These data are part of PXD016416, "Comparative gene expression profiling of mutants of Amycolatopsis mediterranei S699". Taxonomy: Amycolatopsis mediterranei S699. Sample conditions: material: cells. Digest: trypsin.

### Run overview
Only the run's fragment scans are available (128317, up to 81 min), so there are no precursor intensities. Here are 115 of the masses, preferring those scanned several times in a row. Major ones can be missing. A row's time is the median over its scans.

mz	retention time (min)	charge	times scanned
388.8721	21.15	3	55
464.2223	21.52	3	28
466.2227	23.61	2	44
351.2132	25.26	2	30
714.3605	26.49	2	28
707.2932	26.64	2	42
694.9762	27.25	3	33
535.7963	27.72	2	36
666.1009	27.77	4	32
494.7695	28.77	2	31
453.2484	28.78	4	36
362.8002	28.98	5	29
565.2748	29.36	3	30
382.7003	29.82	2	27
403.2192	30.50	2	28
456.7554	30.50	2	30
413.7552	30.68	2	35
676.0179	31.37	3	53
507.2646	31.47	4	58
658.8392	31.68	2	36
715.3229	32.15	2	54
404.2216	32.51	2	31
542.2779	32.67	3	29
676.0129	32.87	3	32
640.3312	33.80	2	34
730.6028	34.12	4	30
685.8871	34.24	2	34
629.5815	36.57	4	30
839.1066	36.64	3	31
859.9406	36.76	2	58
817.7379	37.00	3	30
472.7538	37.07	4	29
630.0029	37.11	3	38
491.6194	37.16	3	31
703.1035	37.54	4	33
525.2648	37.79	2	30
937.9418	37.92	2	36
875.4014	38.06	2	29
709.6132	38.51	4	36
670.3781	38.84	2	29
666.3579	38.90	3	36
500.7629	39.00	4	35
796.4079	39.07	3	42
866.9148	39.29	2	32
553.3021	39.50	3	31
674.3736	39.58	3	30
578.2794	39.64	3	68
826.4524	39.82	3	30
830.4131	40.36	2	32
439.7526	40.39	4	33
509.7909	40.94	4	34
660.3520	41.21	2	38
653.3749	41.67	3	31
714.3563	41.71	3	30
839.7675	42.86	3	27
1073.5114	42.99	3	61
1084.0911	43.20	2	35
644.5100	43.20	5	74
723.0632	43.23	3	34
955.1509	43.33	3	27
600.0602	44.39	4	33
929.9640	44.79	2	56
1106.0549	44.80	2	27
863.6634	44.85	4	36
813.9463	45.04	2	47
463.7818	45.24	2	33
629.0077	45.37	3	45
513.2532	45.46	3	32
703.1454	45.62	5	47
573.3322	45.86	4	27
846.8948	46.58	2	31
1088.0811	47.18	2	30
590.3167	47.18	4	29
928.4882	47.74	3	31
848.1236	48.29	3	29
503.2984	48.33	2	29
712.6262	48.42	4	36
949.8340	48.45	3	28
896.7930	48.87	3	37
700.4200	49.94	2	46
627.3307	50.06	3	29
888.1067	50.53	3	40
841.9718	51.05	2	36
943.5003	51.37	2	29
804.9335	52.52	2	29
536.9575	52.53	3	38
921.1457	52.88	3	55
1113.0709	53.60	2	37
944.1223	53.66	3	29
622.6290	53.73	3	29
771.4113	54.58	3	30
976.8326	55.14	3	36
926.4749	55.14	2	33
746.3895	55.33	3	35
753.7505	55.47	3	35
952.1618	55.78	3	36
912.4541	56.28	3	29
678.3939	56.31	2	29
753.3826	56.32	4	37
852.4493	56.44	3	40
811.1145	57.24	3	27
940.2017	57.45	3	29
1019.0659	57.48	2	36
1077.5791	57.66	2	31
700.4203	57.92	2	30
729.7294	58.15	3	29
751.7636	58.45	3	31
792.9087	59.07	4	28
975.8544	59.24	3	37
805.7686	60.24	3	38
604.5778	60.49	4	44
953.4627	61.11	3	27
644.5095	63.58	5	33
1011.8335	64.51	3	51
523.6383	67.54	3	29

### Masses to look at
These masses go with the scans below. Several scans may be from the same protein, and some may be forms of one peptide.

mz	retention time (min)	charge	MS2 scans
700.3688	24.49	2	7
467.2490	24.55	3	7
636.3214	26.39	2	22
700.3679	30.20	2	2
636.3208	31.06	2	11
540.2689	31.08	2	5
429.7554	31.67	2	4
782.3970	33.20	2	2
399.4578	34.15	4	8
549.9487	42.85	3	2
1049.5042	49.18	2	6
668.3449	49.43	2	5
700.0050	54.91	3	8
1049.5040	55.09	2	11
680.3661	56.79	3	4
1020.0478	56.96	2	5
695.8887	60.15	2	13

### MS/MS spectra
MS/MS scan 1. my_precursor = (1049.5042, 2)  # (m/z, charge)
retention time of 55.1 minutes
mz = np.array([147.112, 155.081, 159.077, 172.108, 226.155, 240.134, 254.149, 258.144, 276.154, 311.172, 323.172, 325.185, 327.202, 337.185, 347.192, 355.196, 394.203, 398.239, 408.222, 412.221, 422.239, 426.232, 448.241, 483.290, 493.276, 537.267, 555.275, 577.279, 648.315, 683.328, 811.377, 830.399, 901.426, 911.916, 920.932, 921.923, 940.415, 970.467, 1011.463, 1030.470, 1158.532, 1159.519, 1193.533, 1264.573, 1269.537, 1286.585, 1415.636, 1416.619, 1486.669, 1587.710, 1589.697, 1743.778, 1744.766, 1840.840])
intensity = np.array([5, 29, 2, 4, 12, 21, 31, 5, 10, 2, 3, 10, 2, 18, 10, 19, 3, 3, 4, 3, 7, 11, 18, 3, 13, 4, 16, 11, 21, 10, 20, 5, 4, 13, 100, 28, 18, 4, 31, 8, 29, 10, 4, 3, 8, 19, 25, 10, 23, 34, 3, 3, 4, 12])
Rank 1: ASVPGVTAEQFAEYAETAEK - 99%
What each peak is: 147.112 y1, 276.154 y2, 347.192 y3, 448.241 y4, 577.279 y5, 648.315 y6, 811.377 y7, 940.415 y8, 1011.463 y9, 1158.532 y10, 1286.585 y11, 1415.636 y12, 1486.669 y13, 1587.710 y14, 1743.778 y16, 1840.840 y17, 920.932 y17(2+), 970.467 y18(2+), 159.077 b2, 258.144 b3, 355.196 b4, 412.221 b5, 911.916 y17-H2O(2+), 240.134 b3-H2O, 337.185 b4-H2O, 394.203 b5-H2O, 493.276 b6-H2O, 327.202 a4, 155.081 int(PG), 254.149 int(VPG), 426.232 int(PGVTA), 555.275 int(PGVTAE), 1744.766 y16 isotope

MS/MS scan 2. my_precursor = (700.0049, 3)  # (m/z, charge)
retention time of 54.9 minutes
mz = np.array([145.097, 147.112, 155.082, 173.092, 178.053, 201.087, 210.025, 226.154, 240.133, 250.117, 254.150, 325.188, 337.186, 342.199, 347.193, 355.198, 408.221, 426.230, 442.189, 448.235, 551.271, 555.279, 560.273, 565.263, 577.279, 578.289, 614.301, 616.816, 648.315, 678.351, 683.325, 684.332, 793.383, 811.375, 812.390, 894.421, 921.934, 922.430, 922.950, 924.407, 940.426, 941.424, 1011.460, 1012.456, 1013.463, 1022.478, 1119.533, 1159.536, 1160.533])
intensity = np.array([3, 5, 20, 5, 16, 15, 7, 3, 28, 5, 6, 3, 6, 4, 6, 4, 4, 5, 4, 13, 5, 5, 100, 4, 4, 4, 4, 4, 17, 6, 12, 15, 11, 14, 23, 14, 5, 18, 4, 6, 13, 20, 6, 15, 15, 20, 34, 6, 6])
The same neutral mass as scan 1, in a different charge state and at about the same time. Recurring here: scan 1's y1, y3, y4, y5, y6, y7, y8 and y9.
Rank 1: ASVPGVTAEQFAEYAETAEK - 90%
What each peak is: 147.112 y1, 347.193 y3, 448.235 y4, 577.279 y5, 648.315 y6, 811.375 y7, 940.426 y8, 1011.460 y9, 355.198 b4, 793.383 y7-H2O, 922.430 y8-H2O, 240.133 b3-H2O, 337.186 b4-H2O, 254.150 int(VPG), 426.230 int(PGVTA), 555.279 int(PGVTAE)

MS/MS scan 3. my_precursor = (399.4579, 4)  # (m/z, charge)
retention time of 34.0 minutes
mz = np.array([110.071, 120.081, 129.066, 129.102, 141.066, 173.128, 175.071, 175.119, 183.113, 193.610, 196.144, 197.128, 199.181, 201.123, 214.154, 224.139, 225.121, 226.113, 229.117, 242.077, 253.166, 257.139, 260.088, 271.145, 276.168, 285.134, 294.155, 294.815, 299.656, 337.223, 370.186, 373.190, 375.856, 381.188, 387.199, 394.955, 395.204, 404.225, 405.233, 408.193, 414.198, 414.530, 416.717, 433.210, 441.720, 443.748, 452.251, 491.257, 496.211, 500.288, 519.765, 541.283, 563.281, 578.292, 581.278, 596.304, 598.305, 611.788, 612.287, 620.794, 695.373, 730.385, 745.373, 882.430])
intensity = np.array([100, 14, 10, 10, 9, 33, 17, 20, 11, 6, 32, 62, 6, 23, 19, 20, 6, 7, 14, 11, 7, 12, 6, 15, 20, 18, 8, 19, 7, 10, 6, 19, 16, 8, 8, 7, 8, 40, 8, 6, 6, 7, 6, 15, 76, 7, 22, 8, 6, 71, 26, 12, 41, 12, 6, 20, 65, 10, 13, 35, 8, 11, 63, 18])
Rank 1: QLLDSGVHFGHQTR - 99%
What each peak is: 175.119 y1, 276.168 y2, 404.225 y3, 541.283 y4, 271.145 y4(2+), 598.305 y5, 299.656 y5(2+), 745.373 y6, 373.190 y6(2+), 882.430 y7, 441.720 y7(2+), 294.815 y7(3+), 491.257 y8(2+), 519.765 y9(2+), 563.281 y10(2+), 375.856 y10(3+), 620.794 y11(2+), 414.198 y11(3+), 596.304 b11(2+), 387.199 y3-NH3, 193.610 y3-H2O(2+), 581.278 y5-NH3, 433.210 y7-NH3(2+), 611.788 y11-H2O(2+), 612.287 y11-NH3(2+), 224.139 b2-H2O, 225.121 b2-NH3, 337.223 b3-H2O, 452.251 b4-H2O, 695.373 b7-H2O, 416.717 b8-H2O(2+), 214.154 a2, 394.955 p-H2O(4+), 395.204 p-NH3(4+), 201.123 int(LD-CO), 229.117 int(LD), 242.077 int(DSG-H2O), 257.139 int(HF-CO), 260.088 int(DSG), 285.134 int(HF), 294.155 int(GVH), 381.188 int(SGVH), 110.071 Imm-H, 120.081 Imm-F, 414.530 y11(3+) isotope

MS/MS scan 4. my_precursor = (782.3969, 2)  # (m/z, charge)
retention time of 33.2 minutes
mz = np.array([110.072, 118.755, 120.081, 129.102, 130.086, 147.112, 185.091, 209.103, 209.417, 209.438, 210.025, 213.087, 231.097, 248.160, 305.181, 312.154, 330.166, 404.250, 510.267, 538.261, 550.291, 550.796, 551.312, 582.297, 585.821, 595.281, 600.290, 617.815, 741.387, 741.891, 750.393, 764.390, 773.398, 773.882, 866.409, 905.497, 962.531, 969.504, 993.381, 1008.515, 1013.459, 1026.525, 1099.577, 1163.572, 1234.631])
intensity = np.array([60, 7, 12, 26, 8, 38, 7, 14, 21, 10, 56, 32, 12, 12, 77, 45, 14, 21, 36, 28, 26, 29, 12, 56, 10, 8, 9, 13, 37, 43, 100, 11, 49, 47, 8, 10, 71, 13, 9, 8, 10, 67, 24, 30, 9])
Rank 1: ETVAHGGTIM(ox)FVGTK - 99%
What each peak is: 147.112 y1, 248.160 y2, 305.181 y3, 404.250 y4, 551.312 y5, 969.504 y9, 1026.525 y10, 582.297 y11(2+), 1234.631 y12, 617.815 y12(2+), 231.097 b2, 330.166 b3, 538.261 b5, 595.281 b6, 129.102 y1-H2O, 130.086 y1-NH3, 962.531 y10-CH4SO, 1008.515 y10-H2O, 213.087 b2-H2O, 312.154 b3-H2O, 510.267 a5, 750.393 p-CH4SO(2+), 773.882 p-NH3(2+), 209.103 int(AH), 110.072 Imm-H, 120.081 Imm-F

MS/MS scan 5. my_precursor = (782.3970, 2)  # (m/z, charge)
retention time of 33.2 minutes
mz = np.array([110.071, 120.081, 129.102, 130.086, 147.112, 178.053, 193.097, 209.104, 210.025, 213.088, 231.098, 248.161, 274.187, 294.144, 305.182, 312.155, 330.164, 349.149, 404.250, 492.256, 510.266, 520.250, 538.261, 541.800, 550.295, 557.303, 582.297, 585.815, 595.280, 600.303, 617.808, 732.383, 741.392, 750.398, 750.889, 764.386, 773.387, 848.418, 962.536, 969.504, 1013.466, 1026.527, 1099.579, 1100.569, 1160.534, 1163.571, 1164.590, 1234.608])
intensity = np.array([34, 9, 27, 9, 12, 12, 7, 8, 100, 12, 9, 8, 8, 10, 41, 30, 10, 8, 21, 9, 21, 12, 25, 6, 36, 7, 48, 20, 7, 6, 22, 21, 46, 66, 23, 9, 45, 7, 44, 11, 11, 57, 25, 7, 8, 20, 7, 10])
Same precursor as scan 4 and at about the same time. Shared peaks include scan 4's y2, y3, y4, y9, y10, y11(2+), y12 and y12(2+).
Rank 1: ETVAHGGTIM(ox)FVGTK - 99%
What each peak is: 147.112 y1, 248.161 y2, 305.182 y3, 404.250 y4, 969.504 y9, 1026.527 y10, 1163.571 y11, 582.297 y11(2+), 1234.608 y12, 617.808 y12(2+), 231.098 b2, 330.164 b3, 538.261 b5, 595.280 b6, 1013.466 b10, 1160.534 b11, 129.102 y1-H2O, 130.086 y1-NH3, 1099.579 y11-CH4SO, 550.295 y11-CH4SO(2+), 585.815 y12-CH4SO(2+), 213.088 b2-H2O, 312.155 b3-H2O, 520.250 b5-H2O, 848.418 b9-H2O, 510.266 a5, 750.398 p-CH4SO(2+), 773.387 p-H2O(2+), 209.104 int(AH), 110.071 Imm-H, 120.081 Imm-F

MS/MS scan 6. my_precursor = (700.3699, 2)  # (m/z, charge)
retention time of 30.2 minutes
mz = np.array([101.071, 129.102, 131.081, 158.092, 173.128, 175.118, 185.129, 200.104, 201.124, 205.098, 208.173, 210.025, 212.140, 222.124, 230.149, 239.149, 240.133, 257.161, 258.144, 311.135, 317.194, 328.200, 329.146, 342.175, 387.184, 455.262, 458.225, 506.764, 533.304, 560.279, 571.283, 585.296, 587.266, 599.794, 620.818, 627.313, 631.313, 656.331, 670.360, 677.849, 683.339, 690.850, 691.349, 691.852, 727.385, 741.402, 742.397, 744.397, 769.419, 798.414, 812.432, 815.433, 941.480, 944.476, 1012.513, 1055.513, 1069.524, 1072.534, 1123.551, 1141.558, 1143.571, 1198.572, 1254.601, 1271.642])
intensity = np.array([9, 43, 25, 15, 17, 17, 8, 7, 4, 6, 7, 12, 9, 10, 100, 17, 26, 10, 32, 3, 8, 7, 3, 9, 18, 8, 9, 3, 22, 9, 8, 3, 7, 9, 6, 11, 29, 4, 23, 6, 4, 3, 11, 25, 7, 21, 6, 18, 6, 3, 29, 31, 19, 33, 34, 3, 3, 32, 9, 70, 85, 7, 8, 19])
Rank 1: KQAQEAIANEAAR - 99%
What each peak is: 175.118 y1, 317.194 y3, 560.279 y5, 631.313 y6, 744.397 y7, 815.433 y8, 944.476 y9, 1072.534 y10, 1143.571 y11, 257.161 b2, 328.200 b3, 585.296 b5, 656.331 b6, 769.419 b7, 158.092 y1-NH3, 798.414 y8-NH3, 1055.513 y10-NH3, 1254.601 y12-NH3, 627.313 y12-H2O(2+), 239.149 b2-H2O, 240.133 b2-NH3, 691.852 p-NH3(2+), 185.129 int(AI), 200.104 int(QA), 311.135 int(AQE-H2O), 329.146 int(AQE), 101.071 Imm-Q

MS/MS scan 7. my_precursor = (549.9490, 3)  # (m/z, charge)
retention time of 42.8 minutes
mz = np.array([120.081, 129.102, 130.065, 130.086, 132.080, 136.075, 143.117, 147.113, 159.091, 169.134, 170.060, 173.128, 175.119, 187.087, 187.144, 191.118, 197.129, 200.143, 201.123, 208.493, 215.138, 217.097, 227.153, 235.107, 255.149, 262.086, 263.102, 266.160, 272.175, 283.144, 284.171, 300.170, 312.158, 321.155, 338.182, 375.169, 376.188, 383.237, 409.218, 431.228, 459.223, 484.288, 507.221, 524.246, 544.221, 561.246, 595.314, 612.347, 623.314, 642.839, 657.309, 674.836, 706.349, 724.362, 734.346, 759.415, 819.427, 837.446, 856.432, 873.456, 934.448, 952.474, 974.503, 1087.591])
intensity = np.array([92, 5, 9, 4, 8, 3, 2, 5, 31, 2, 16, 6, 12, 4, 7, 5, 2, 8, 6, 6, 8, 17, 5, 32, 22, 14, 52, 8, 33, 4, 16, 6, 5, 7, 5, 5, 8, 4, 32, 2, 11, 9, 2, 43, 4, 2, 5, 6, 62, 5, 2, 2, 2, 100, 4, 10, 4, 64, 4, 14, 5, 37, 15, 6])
Rank 1: WLGGM(ox)LTNFQTVHK - 99%
What each peak is: 147.113 y1, 284.171 y2, 383.237 y3, 484.288 y4, 612.347 y5, 759.415 y6, 873.456 y7, 974.503 y8, 1087.591 y9, 674.836 y12(2+), 300.170 b2, 561.246 b5, 129.102 y1-H2O, 130.086 y1-NH3, 266.160 y2-H2O, 595.314 y5-NH3, 856.432 y7-NH3, 642.839 y12-CH4SO(2+), 272.175 a2, 262.086 int(GGM(ox)), 338.182 int(TVH), 375.169 int(LGGM(ox)), 120.081 Imm-F, 159.091 Imm-W

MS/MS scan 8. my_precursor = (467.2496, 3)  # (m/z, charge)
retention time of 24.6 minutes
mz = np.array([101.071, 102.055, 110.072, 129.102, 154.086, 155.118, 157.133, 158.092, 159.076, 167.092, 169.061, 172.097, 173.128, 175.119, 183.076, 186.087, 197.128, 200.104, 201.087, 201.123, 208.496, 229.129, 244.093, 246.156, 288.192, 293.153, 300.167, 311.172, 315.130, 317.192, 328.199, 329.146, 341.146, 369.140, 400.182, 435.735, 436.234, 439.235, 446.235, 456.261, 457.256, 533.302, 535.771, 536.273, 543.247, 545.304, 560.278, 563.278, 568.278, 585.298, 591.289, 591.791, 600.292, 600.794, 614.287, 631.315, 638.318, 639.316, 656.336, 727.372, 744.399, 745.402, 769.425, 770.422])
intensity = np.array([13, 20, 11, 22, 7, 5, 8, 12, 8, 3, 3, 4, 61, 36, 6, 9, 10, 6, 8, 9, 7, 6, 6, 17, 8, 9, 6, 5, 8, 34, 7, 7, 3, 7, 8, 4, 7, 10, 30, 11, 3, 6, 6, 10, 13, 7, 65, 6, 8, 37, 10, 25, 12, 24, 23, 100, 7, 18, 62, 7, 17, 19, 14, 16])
The same neutral mass as scan 6, at another charge, but 6 min earlier. Shared peaks include that scan's b5, b6, b7, y1, y3, y5, y6 and y7.
Rank 1: KQAQEAIANEAAR - 99%
What each peak is: 175.119 y1, 246.156 y2, 317.192 y3, 446.235 y4, 560.278 y5, 631.315 y6, 744.399 y7, 328.199 b3, 456.261 b4, 585.298 b5, 293.153 b5(2+), 656.336 b6, 769.425 b7, 158.092 y1-NH3, 229.129 y2-NH3, 300.167 y3-NH3, 543.247 y5-NH3, 614.287 y6-NH3, 727.372 y7-NH3, 311.172 b3-NH3, 568.278 b5-NH3, 639.316 b6-NH3, 183.076 int(EA-H2O), 186.087 int(AN), 200.104 int(QA), 201.087 int(EA), 244.093 int(NE), 315.130 int(ANE), 329.146 int(AQE), 400.182 int(AQEA), 101.071 Imm-Q, 102.055 Imm-E

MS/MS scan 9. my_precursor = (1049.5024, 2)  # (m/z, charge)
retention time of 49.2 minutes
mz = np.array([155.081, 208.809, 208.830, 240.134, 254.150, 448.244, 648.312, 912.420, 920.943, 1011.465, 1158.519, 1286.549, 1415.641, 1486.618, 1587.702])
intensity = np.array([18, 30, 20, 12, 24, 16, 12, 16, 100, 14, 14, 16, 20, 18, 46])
Same neutral mass as scan 2, at another charge, but 6 min earlier. Shared peaks include scan 2's y4, y6 and y9.
Rank 1: ASVPGVTAEQFAEYAETAEK - 90%
What each peak is: 448.244 y4, 648.312 y6, 1011.465 y9, 1158.519 y10, 1415.641 y12, 1587.702 y14, 920.943 y17(2+), 912.420 y17-NH3(2+), 240.134 b3-H2O, 155.081 int(PG), 254.150 int(VPG)

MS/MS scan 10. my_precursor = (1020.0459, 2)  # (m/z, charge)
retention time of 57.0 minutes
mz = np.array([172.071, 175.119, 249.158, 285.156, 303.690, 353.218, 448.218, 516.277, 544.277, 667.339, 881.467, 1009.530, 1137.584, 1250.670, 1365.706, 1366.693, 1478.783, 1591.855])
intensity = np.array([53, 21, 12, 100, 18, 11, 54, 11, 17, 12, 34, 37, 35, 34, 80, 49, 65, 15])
Rank 1: NGIYIIDLQQTLTYIDR - 99%
What each peak is: 175.119 y1, 667.339 y5, 881.467 y7, 1009.530 y8, 1137.584 y9, 1250.670 y10, 1365.706 y11, 1478.783 y12, 1591.855 y13, 172.071 b2, 285.156 b3, 448.218 b4, 544.277 b5-NH3

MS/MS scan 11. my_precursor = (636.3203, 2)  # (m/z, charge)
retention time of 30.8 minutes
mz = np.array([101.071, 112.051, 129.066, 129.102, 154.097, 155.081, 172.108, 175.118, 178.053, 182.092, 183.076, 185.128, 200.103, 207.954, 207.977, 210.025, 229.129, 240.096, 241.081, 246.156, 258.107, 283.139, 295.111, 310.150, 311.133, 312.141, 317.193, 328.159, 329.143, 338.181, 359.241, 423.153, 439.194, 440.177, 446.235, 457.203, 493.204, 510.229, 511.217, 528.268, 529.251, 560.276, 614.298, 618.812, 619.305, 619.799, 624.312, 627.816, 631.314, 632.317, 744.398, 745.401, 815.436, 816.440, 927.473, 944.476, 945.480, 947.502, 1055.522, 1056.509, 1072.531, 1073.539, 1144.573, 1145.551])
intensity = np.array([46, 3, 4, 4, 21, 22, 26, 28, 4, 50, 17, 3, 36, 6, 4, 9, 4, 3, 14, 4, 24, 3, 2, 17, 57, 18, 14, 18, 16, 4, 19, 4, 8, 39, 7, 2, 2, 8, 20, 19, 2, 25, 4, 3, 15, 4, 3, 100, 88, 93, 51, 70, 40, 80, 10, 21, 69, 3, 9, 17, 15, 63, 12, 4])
Relative to scan 6, this peptide measures about 128.10 Da lighter. The peaks in common include that scan's y1, y3, y5, y6, y7, y8, y9 and y10. Moved by the same mass: that scan's b3 to 200.103 (b2 here), b5 to 457.203 (b4 here).
Rank 1: QAQEAIANEAAR - 99%
What each peak is: 175.118 y1, 246.156 y2, 317.193 y3, 446.235 y4, 560.276 y5, 631.314 y6, 744.398 y7, 815.436 y8, 944.476 y9, 1072.531 y10, 200.103 b2, 328.159 b3, 457.203 b4, 229.129 y2-NH3, 182.092 b2-H2O, 183.076 b2-NH3, 310.150 b3-H2O, 311.133 b3-NH3, 439.194 b4-H2O, 440.177 b4-NH3, 510.229 b5-H2O, 511.217 b5-NH3, 101.071 a1, 172.108 a2, 185.128 int(AI), 240.096 int(QE-H2O), 258.107 int(QE), 329.143 int(AQE)

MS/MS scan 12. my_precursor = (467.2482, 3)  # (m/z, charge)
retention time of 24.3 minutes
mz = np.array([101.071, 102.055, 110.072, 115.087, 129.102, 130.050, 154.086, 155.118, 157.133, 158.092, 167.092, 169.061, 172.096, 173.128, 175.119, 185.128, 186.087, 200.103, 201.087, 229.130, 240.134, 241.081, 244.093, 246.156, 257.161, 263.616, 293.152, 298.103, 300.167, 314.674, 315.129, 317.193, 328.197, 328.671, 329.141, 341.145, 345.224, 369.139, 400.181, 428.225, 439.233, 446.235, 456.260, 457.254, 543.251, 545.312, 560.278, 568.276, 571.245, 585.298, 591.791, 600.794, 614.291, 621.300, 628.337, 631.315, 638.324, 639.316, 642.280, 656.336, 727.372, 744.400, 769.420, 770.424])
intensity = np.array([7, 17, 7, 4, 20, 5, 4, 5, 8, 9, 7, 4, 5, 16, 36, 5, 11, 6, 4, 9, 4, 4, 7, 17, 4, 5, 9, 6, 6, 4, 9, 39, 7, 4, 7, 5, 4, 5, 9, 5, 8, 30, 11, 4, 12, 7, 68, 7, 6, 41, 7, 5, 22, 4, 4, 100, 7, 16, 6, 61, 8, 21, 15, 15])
The same neutral mass as scan 6, at another charge, but 6 min earlier. Recurring here: that scan's b5, b6, b7, y1, y3, y5, y6 and y7.
Rank 1: KQAQEAIANEAAR - 99%
What each peak is: 175.119 y1, 246.156 y2, 317.193 y3, 446.235 y4, 560.278 y5, 631.315 y6, 744.400 y7, 257.161 b2, 328.197 b3, 456.260 b4, 585.298 b5, 293.152 b5(2+), 656.336 b6, 328.671 b6(2+), 769.420 b7, 158.092 y1-NH3, 229.130 y2-NH3, 300.167 y3-NH3, 428.225 y4-H2O, 543.251 y5-NH3, 614.291 y6-NH3, 727.372 y7-NH3, 240.134 b2-NH3, 439.233 b4-NH3, 568.276 b5-NH3, 638.324 b6-H2O, 639.316 b6-NH3, 628.337 a6, 157.133 int(AI-CO), 185.128 int(AI), 186.087 int(AN), 200.103 int(QA), 201.087 int(EA), 244.093 int(NE), 315.129 int(ANE), 400.181 int(AQEA), 101.071 Imm-Q, 102.055 Imm-E

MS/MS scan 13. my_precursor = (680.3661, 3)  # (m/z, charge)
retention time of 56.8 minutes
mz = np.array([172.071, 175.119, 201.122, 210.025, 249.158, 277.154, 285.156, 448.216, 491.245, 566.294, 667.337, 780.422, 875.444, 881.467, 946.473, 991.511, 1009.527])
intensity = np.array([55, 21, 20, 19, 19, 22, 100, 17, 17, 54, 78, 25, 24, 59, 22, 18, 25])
Same neutral mass as scan 10, in a different charge state and at about the same time. Shared peaks include that scan's b2, b3, b4, y1, y5, y7 and y8.
Rank 1: NGIYIIDLQQTLTYIDR - 99%
What each peak is: 175.119 y1, 566.294 y4, 667.337 y5, 780.422 y6, 881.467 y7, 1009.527 y8, 172.071 b2, 285.156 b3, 448.216 b4, 991.511 y8-H2O, 249.158 int(IY-CO), 277.154 int(IY)

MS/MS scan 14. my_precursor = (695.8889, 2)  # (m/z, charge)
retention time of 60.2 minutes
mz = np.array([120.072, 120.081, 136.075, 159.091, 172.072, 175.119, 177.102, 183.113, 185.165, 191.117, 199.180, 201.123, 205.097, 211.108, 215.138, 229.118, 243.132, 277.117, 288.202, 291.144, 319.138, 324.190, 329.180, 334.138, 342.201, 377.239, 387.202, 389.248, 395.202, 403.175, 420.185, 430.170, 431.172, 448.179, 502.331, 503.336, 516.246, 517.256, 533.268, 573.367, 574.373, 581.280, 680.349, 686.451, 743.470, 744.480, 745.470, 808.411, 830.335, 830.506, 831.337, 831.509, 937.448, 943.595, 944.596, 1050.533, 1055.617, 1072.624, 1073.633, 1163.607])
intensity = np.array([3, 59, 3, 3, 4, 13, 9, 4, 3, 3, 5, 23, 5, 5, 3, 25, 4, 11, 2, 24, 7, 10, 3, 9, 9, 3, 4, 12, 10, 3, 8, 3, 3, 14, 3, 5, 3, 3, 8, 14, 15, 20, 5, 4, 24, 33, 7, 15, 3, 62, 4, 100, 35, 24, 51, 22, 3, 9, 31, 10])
Rank 1: GGGFEISGIAITLR - 99%
What each peak is: 175.119 y1, 288.202 y2, 389.248 y3, 502.331 y4, 573.367 y5, 686.451 y6, 743.470 y7, 830.506 y8, 943.595 y9, 1072.624 y10, 172.072 b3, 319.138 b4, 448.179 b5, 1055.617 y10-NH3, 430.170 b5-H2O, 291.144 a4, 420.185 a5, 329.180 int(SGIA), 334.138 int(GFE), 120.081 Imm-F

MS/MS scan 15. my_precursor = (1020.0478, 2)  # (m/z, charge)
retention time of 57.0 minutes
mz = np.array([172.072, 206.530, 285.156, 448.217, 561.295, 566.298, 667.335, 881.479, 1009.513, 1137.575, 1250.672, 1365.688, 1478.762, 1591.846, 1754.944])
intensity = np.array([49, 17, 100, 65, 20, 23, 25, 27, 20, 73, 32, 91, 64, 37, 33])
Same precursor as scan 10 and at about the same time. The peaks in common include that scan's y5, y7, y8, y9, y10, y11, y12 and y13.
Rank 1: NGIYIIDLQQTLTYIDR - 99%
What each peak is: 566.298 y4, 667.335 y5, 881.479 y7, 1009.513 y8, 1137.575 y9, 1250.672 y10, 1365.688 y11, 1478.762 y12, 1591.846 y13, 1754.944 y14, 172.072 b2, 285.156 b3, 448.217 b4, 561.295 b5

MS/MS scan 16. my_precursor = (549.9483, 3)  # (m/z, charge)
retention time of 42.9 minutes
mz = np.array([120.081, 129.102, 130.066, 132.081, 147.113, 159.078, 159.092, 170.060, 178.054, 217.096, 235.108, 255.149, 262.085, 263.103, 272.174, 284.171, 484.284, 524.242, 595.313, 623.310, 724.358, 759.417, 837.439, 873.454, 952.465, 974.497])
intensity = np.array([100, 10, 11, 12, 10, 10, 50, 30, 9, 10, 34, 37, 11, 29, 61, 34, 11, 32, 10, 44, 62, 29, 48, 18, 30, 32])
Same precursor as scan 7 and at about the same time. Recurring here: scan 7's y1, y2, y4, y6, y7 and y8.
Rank 1: WLGGM(ox)LTNFQTVHK - 90%
What each peak is: 147.113 y1, 284.171 y2, 484.284 y4, 759.417 y6, 873.454 y7, 974.497 y8, 129.102 y1-H2O, 595.313 y5-NH3, 272.174 a2, 262.085 int(GGM(ox)), 120.081 Imm-F, 159.092 Imm-W

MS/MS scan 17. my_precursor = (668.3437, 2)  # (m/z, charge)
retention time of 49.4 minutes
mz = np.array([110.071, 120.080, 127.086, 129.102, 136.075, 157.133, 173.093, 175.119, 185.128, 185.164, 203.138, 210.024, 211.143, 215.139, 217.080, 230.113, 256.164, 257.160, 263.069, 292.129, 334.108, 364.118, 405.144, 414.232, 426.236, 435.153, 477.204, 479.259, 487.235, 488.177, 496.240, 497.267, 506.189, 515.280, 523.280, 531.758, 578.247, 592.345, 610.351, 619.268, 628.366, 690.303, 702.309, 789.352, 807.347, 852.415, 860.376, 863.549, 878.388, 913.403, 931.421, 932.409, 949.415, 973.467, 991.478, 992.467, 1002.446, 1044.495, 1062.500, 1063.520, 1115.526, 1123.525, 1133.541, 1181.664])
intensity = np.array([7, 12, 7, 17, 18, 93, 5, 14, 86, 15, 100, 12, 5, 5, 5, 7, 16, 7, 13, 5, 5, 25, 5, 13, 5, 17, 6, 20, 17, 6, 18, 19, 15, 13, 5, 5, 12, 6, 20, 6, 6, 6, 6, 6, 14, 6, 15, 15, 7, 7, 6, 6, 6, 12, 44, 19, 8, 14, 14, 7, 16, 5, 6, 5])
Rank 1: ALAGTTITM(ox)DAALA - 99%
What each peak is: 203.138 y2, 185.128 b2, 256.164 b3, 414.232 b5, 515.280 b6, 628.366 b7, 991.478 b10, 1062.500 b11, 1133.541 b12, 690.303 y7-H2O, 497.267 b6-H2O, 610.351 b7-H2O, 973.467 b10-H2O, 1044.495 b11-H2O, 1115.526 b12-H2O, 157.133 a2, 215.139 int(TI), 230.113 int(AGT), 263.069 int(M(ox)D), 334.108 int(M(ox)DA), 364.118 int(TM(ox)D), 405.144 int(M(ox)DAA), 435.153 int(TM(ox)DA)

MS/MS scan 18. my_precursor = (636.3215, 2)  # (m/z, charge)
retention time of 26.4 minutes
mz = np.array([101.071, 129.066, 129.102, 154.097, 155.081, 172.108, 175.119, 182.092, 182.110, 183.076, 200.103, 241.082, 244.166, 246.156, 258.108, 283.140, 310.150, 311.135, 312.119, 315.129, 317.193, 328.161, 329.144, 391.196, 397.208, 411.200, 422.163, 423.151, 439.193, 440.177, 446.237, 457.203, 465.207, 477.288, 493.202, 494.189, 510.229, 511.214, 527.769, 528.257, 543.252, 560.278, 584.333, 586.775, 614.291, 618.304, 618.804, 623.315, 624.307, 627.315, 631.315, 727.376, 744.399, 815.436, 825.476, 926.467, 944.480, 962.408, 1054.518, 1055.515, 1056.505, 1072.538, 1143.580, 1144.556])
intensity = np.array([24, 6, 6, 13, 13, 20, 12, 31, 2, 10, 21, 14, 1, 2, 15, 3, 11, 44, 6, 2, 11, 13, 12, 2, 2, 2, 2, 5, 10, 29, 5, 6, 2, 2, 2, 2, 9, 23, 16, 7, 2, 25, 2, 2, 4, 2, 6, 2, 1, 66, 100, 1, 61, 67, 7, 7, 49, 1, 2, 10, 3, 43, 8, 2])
The same precursor as scan 11, but 4 min earlier. The peaks in common include scan 11's y3, y4, y5, y6, y7, y8, y9 and y10.
Rank 1: QAQEAIANEAAR - 99%
What each peak is: 175.119 y1, 246.156 y2, 317.193 y3, 446.237 y4, 560.278 y5, 631.315 y6, 744.399 y7, 815.436 y8, 944.480 y9, 1072.538 y10, 1143.580 y11, 200.103 b2, 328.161 b3, 457.203 b4, 543.252 y5-NH3, 614.291 y6-NH3, 727.376 y7-NH3, 926.467 y9-H2O, 1054.518 y10-H2O, 1055.515 y10-NH3, 527.769 y10-H2O(2+), 528.257 y10-NH3(2+), 182.092 b2-H2O, 183.076 b2-NH3, 310.150 b3-H2O, 311.135 b3-NH3, 439.193 b4-H2O, 440.177 b4-NH3, 510.229 b5-H2O, 511.214 b5-NH3, 623.315 b6-H2O, 101.071 a1, 172.108 a2, 627.315 p-H2O(2+), 258.108 int(QE), 315.129 int(ANE), 329.144 int(AQE)

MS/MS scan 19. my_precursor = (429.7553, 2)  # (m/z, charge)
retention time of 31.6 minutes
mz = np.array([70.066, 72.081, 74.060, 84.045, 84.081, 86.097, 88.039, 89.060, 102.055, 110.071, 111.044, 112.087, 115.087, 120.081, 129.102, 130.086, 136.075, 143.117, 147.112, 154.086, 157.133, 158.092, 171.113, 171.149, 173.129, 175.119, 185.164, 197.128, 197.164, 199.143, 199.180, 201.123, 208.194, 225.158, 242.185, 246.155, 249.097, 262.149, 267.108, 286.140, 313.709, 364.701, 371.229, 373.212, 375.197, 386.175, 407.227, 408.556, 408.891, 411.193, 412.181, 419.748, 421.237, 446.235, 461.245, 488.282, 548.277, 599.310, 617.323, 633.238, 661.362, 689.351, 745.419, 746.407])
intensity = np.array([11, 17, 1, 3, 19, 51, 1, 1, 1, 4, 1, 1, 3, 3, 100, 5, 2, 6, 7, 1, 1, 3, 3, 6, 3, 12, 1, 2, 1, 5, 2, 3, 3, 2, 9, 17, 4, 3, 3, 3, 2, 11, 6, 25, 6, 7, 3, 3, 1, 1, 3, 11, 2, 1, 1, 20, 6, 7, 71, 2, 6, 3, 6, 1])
Rank 1: LKELEAR - 99%
What each peak is: 175.119 y1, 246.155 y2, 375.197 y3, 488.282 y4, 617.323 y5, 745.419 y6, 373.212 y6(2+), 242.185 b2, 371.229 b3, 158.092 y1-NH3, 599.310 y5-H2O, 364.701 y6-NH3(2+), 225.158 b2-NH3, 421.237 p-NH3(2+), 84.045 Imm-E-H2O, 84.081 Imm-K-NH3, 86.097 Imm-L/I, 102.055 Imm-E, 112.087 Imm-R-NH3

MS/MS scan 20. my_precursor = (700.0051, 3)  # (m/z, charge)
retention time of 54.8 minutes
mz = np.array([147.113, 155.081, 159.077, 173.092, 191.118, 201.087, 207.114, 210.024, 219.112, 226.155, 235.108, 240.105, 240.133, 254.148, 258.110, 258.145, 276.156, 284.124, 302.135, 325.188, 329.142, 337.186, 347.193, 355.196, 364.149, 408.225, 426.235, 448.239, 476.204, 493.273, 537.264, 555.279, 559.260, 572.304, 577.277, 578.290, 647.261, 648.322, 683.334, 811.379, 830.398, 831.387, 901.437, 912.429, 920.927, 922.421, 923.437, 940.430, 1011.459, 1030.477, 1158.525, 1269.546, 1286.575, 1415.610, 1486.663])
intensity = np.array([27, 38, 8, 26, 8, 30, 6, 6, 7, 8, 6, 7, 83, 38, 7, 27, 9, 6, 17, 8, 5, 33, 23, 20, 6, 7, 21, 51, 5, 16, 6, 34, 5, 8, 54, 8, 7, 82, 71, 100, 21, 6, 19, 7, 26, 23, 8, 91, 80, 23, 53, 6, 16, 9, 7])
The same neutral mass as scan 1, in a different charge state and at about the same time. Shared peaks include scan 1's y7, y8, y9, y10, y11, y12, y13 and y17(2+).
Rank 1: ASVPGVTAEQFAEYAETAEK - 99%
What each peak is: 147.113 y1, 276.156 y2, 347.193 y3, 448.239 y4, 577.277 y5, 648.322 y6, 811.379 y7, 940.430 y8, 1011.459 y9, 1158.525 y10, 1286.575 y11, 1415.610 y12, 1486.663 y13, 920.927 y17(2+), 159.077 b2, 258.145 b3, 355.196 b4, 922.421 y8-H2O, 1269.546 y11-NH3, 912.429 y17-NH3(2+), 240.133 b3-H2O, 337.186 b4-H2O, 493.273 b6-H2O, 923.437 b10-NH3, 155.081 int(PG), 173.092 int(TA), 191.118 int(FA-CO), 201.087 int(AE), 207.114 int(YA-CO), 219.112 int(FA), 235.108 int(YA), 254.148 int(VPG), 284.124 int(TAE-H2O), 302.135 int(TAE), 329.142 int(AEQ), 364.149 int(AEY), 426.235 int(PGVTA), 555.279 int(PGVTAE)

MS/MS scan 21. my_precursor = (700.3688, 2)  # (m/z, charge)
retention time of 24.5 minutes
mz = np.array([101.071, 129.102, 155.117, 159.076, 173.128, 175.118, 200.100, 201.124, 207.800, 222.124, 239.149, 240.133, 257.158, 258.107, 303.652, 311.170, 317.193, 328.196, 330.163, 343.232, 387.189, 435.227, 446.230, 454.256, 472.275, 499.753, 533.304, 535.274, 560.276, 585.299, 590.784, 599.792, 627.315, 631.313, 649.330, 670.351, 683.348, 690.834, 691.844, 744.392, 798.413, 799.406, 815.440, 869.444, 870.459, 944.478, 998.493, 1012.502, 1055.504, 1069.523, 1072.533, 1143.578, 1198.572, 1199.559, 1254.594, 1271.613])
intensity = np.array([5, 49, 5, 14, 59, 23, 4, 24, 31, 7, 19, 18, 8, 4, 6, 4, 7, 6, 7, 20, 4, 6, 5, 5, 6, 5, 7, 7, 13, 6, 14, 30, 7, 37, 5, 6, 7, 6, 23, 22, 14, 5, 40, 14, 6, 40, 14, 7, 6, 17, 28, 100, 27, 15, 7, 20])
Same neutral mass as scan 12, at another charge and at about the same time. Recurring here: that scan's b3, b5, y1, y3, y4, y5, y6 and y7.
Rank 1: KQAQEAIANEAAR - 99%
What each peak is: 175.118 y1, 317.193 y3, 446.230 y4, 560.276 y5, 631.313 y6, 744.392 y7, 815.440 y8, 944.478 y9, 1072.533 y10, 1143.578 y11, 1271.613 y12, 257.158 b2, 328.196 b3, 585.299 b5, 798.413 y8-NH3, 1055.504 y10-NH3, 1254.594 y12-NH3, 627.315 y12-H2O(2+), 239.149 b2-H2O, 240.133 b2-NH3, 311.170 b3-NH3, 691.844 p-NH3(2+), 200.100 int(QA), 258.107 int(QE), 101.071 Imm-Q

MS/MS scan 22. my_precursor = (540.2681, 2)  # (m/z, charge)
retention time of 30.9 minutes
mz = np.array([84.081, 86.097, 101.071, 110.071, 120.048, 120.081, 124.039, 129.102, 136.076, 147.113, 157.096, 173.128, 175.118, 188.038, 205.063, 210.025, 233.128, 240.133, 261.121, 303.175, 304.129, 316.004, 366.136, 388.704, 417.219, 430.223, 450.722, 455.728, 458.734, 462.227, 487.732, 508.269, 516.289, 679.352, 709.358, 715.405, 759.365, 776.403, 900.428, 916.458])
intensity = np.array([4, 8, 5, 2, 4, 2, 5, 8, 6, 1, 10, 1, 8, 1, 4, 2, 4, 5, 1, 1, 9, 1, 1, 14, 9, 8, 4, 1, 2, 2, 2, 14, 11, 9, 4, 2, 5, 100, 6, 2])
Rank 1: VGM(ox)PYVNQR - 99%
What each peak is: 175.118 y1, 303.175 y2, 417.219 y3, 516.289 y4, 679.352 y5, 776.403 y6, 388.704 y6(2+), 462.227 y7(2+), 157.096 b2, 304.129 b3, 759.365 y6-NH3, 430.223 y7-CH4SO(2+), 916.458 y8-CH4SO, 240.133 b3-CH4SO, 129.102 a2, 508.269 p-CH4SO(2+), 205.063 int(GM(ox)), 233.128 int(PY-CO), 261.121 int(PY), 101.071 Imm-Q, 136.076 Imm-Y

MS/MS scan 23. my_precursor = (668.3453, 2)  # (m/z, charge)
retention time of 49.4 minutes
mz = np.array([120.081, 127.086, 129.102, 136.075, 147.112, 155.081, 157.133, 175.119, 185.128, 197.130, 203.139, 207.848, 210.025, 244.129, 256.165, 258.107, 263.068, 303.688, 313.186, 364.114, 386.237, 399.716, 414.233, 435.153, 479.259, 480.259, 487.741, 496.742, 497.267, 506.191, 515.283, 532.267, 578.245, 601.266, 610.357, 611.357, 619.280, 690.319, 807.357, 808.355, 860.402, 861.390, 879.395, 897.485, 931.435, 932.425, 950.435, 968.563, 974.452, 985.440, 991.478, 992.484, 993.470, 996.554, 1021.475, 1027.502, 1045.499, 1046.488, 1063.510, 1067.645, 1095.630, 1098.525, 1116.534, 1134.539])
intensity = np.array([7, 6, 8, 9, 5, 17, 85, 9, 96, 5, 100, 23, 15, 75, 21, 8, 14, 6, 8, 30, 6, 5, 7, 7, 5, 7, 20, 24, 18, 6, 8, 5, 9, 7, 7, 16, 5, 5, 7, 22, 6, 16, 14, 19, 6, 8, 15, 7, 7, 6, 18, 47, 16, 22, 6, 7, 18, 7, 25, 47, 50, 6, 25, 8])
Same precursor as scan 17 and at about the same time. Shared peaks include that scan's b2, b3, b5, b6, b10 and y2.
Rank 1: ALAGTTITM(ox)DAALA - 99%
What each peak is: 203.139 y2, 185.128 b2, 256.165 b3, 313.186 b4, 414.233 b5, 515.283 b6, 991.478 b10, 497.267 b6-H2O, 610.357 b7-H2O, 157.133 a2, 386.237 a5, 258.107 int(DAA), 364.114 int(TM(ox)D), 435.153 int(TM(ox)DA)

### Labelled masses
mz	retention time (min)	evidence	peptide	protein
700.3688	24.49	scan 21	KQAQEAIANEAAR	rpsB
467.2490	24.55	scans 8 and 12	KQAQEAIANEAAR	rpsB
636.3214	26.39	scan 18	QAQEAIANEAAR	rpsB
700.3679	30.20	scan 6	KQAQEAIANEAAR	rpsB
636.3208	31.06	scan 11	QAQEAIANEAAR	rpsB
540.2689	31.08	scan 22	VGM(ox)PYVNQR	rpsB
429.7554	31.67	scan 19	LKELEAR	rpsB
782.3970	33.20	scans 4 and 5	ETVAHGGTIM(ox)FVGTK	rpsB
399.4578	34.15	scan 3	QLLDSGVHFGHQTR	rpsB
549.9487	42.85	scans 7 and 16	WLGGM(ox)LTNFQTVHK	rpsB
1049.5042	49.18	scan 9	ASVPGVTAEQFAEYAETAEK	Osmotically inducible protein OsmC (A0A9R0U868)
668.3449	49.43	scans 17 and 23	ALAGTTITM(ox)DAALA	Osmotically inducible protein OsmC (A0A9R0U868)
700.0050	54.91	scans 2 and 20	ASVPGVTAEQFAEYAETAEK	Osmotically inducible protein OsmC (A0A9R0U868)
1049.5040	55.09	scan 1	ASVPGVTAEQFAEYAETAEK	Osmotically inducible protein OsmC (A0A9R0U868)
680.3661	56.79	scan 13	NGIYIIDLQQTLTYIDR	rpsB
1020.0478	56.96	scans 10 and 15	NGIYIIDLQQTLTYIDR	rpsB
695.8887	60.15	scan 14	GGGFEISGIAITLR	Osmotically inducible protein OsmC (A0A9R0U868)

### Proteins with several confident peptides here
- Scans 1, 2, 9, 14, 17, 20 and 23: 3 peptides of Osmotically inducible protein OsmC (RAM_14980, A0A9R0U868). These scans cover residues 91-124 and 131-144 of its 144 residues.
- Scans 3, 4, 5, 6, 7, 8, 10, 11, 12, 13, 15, 16, 18, 19, 21 and 22: 8 peptides of Small ribosomal subunit protein uS2 (rpsB, A0A9R0NTT9). These scans cover residues 8-21, 36-52, 59-109 and 114-120 of its 291 residues.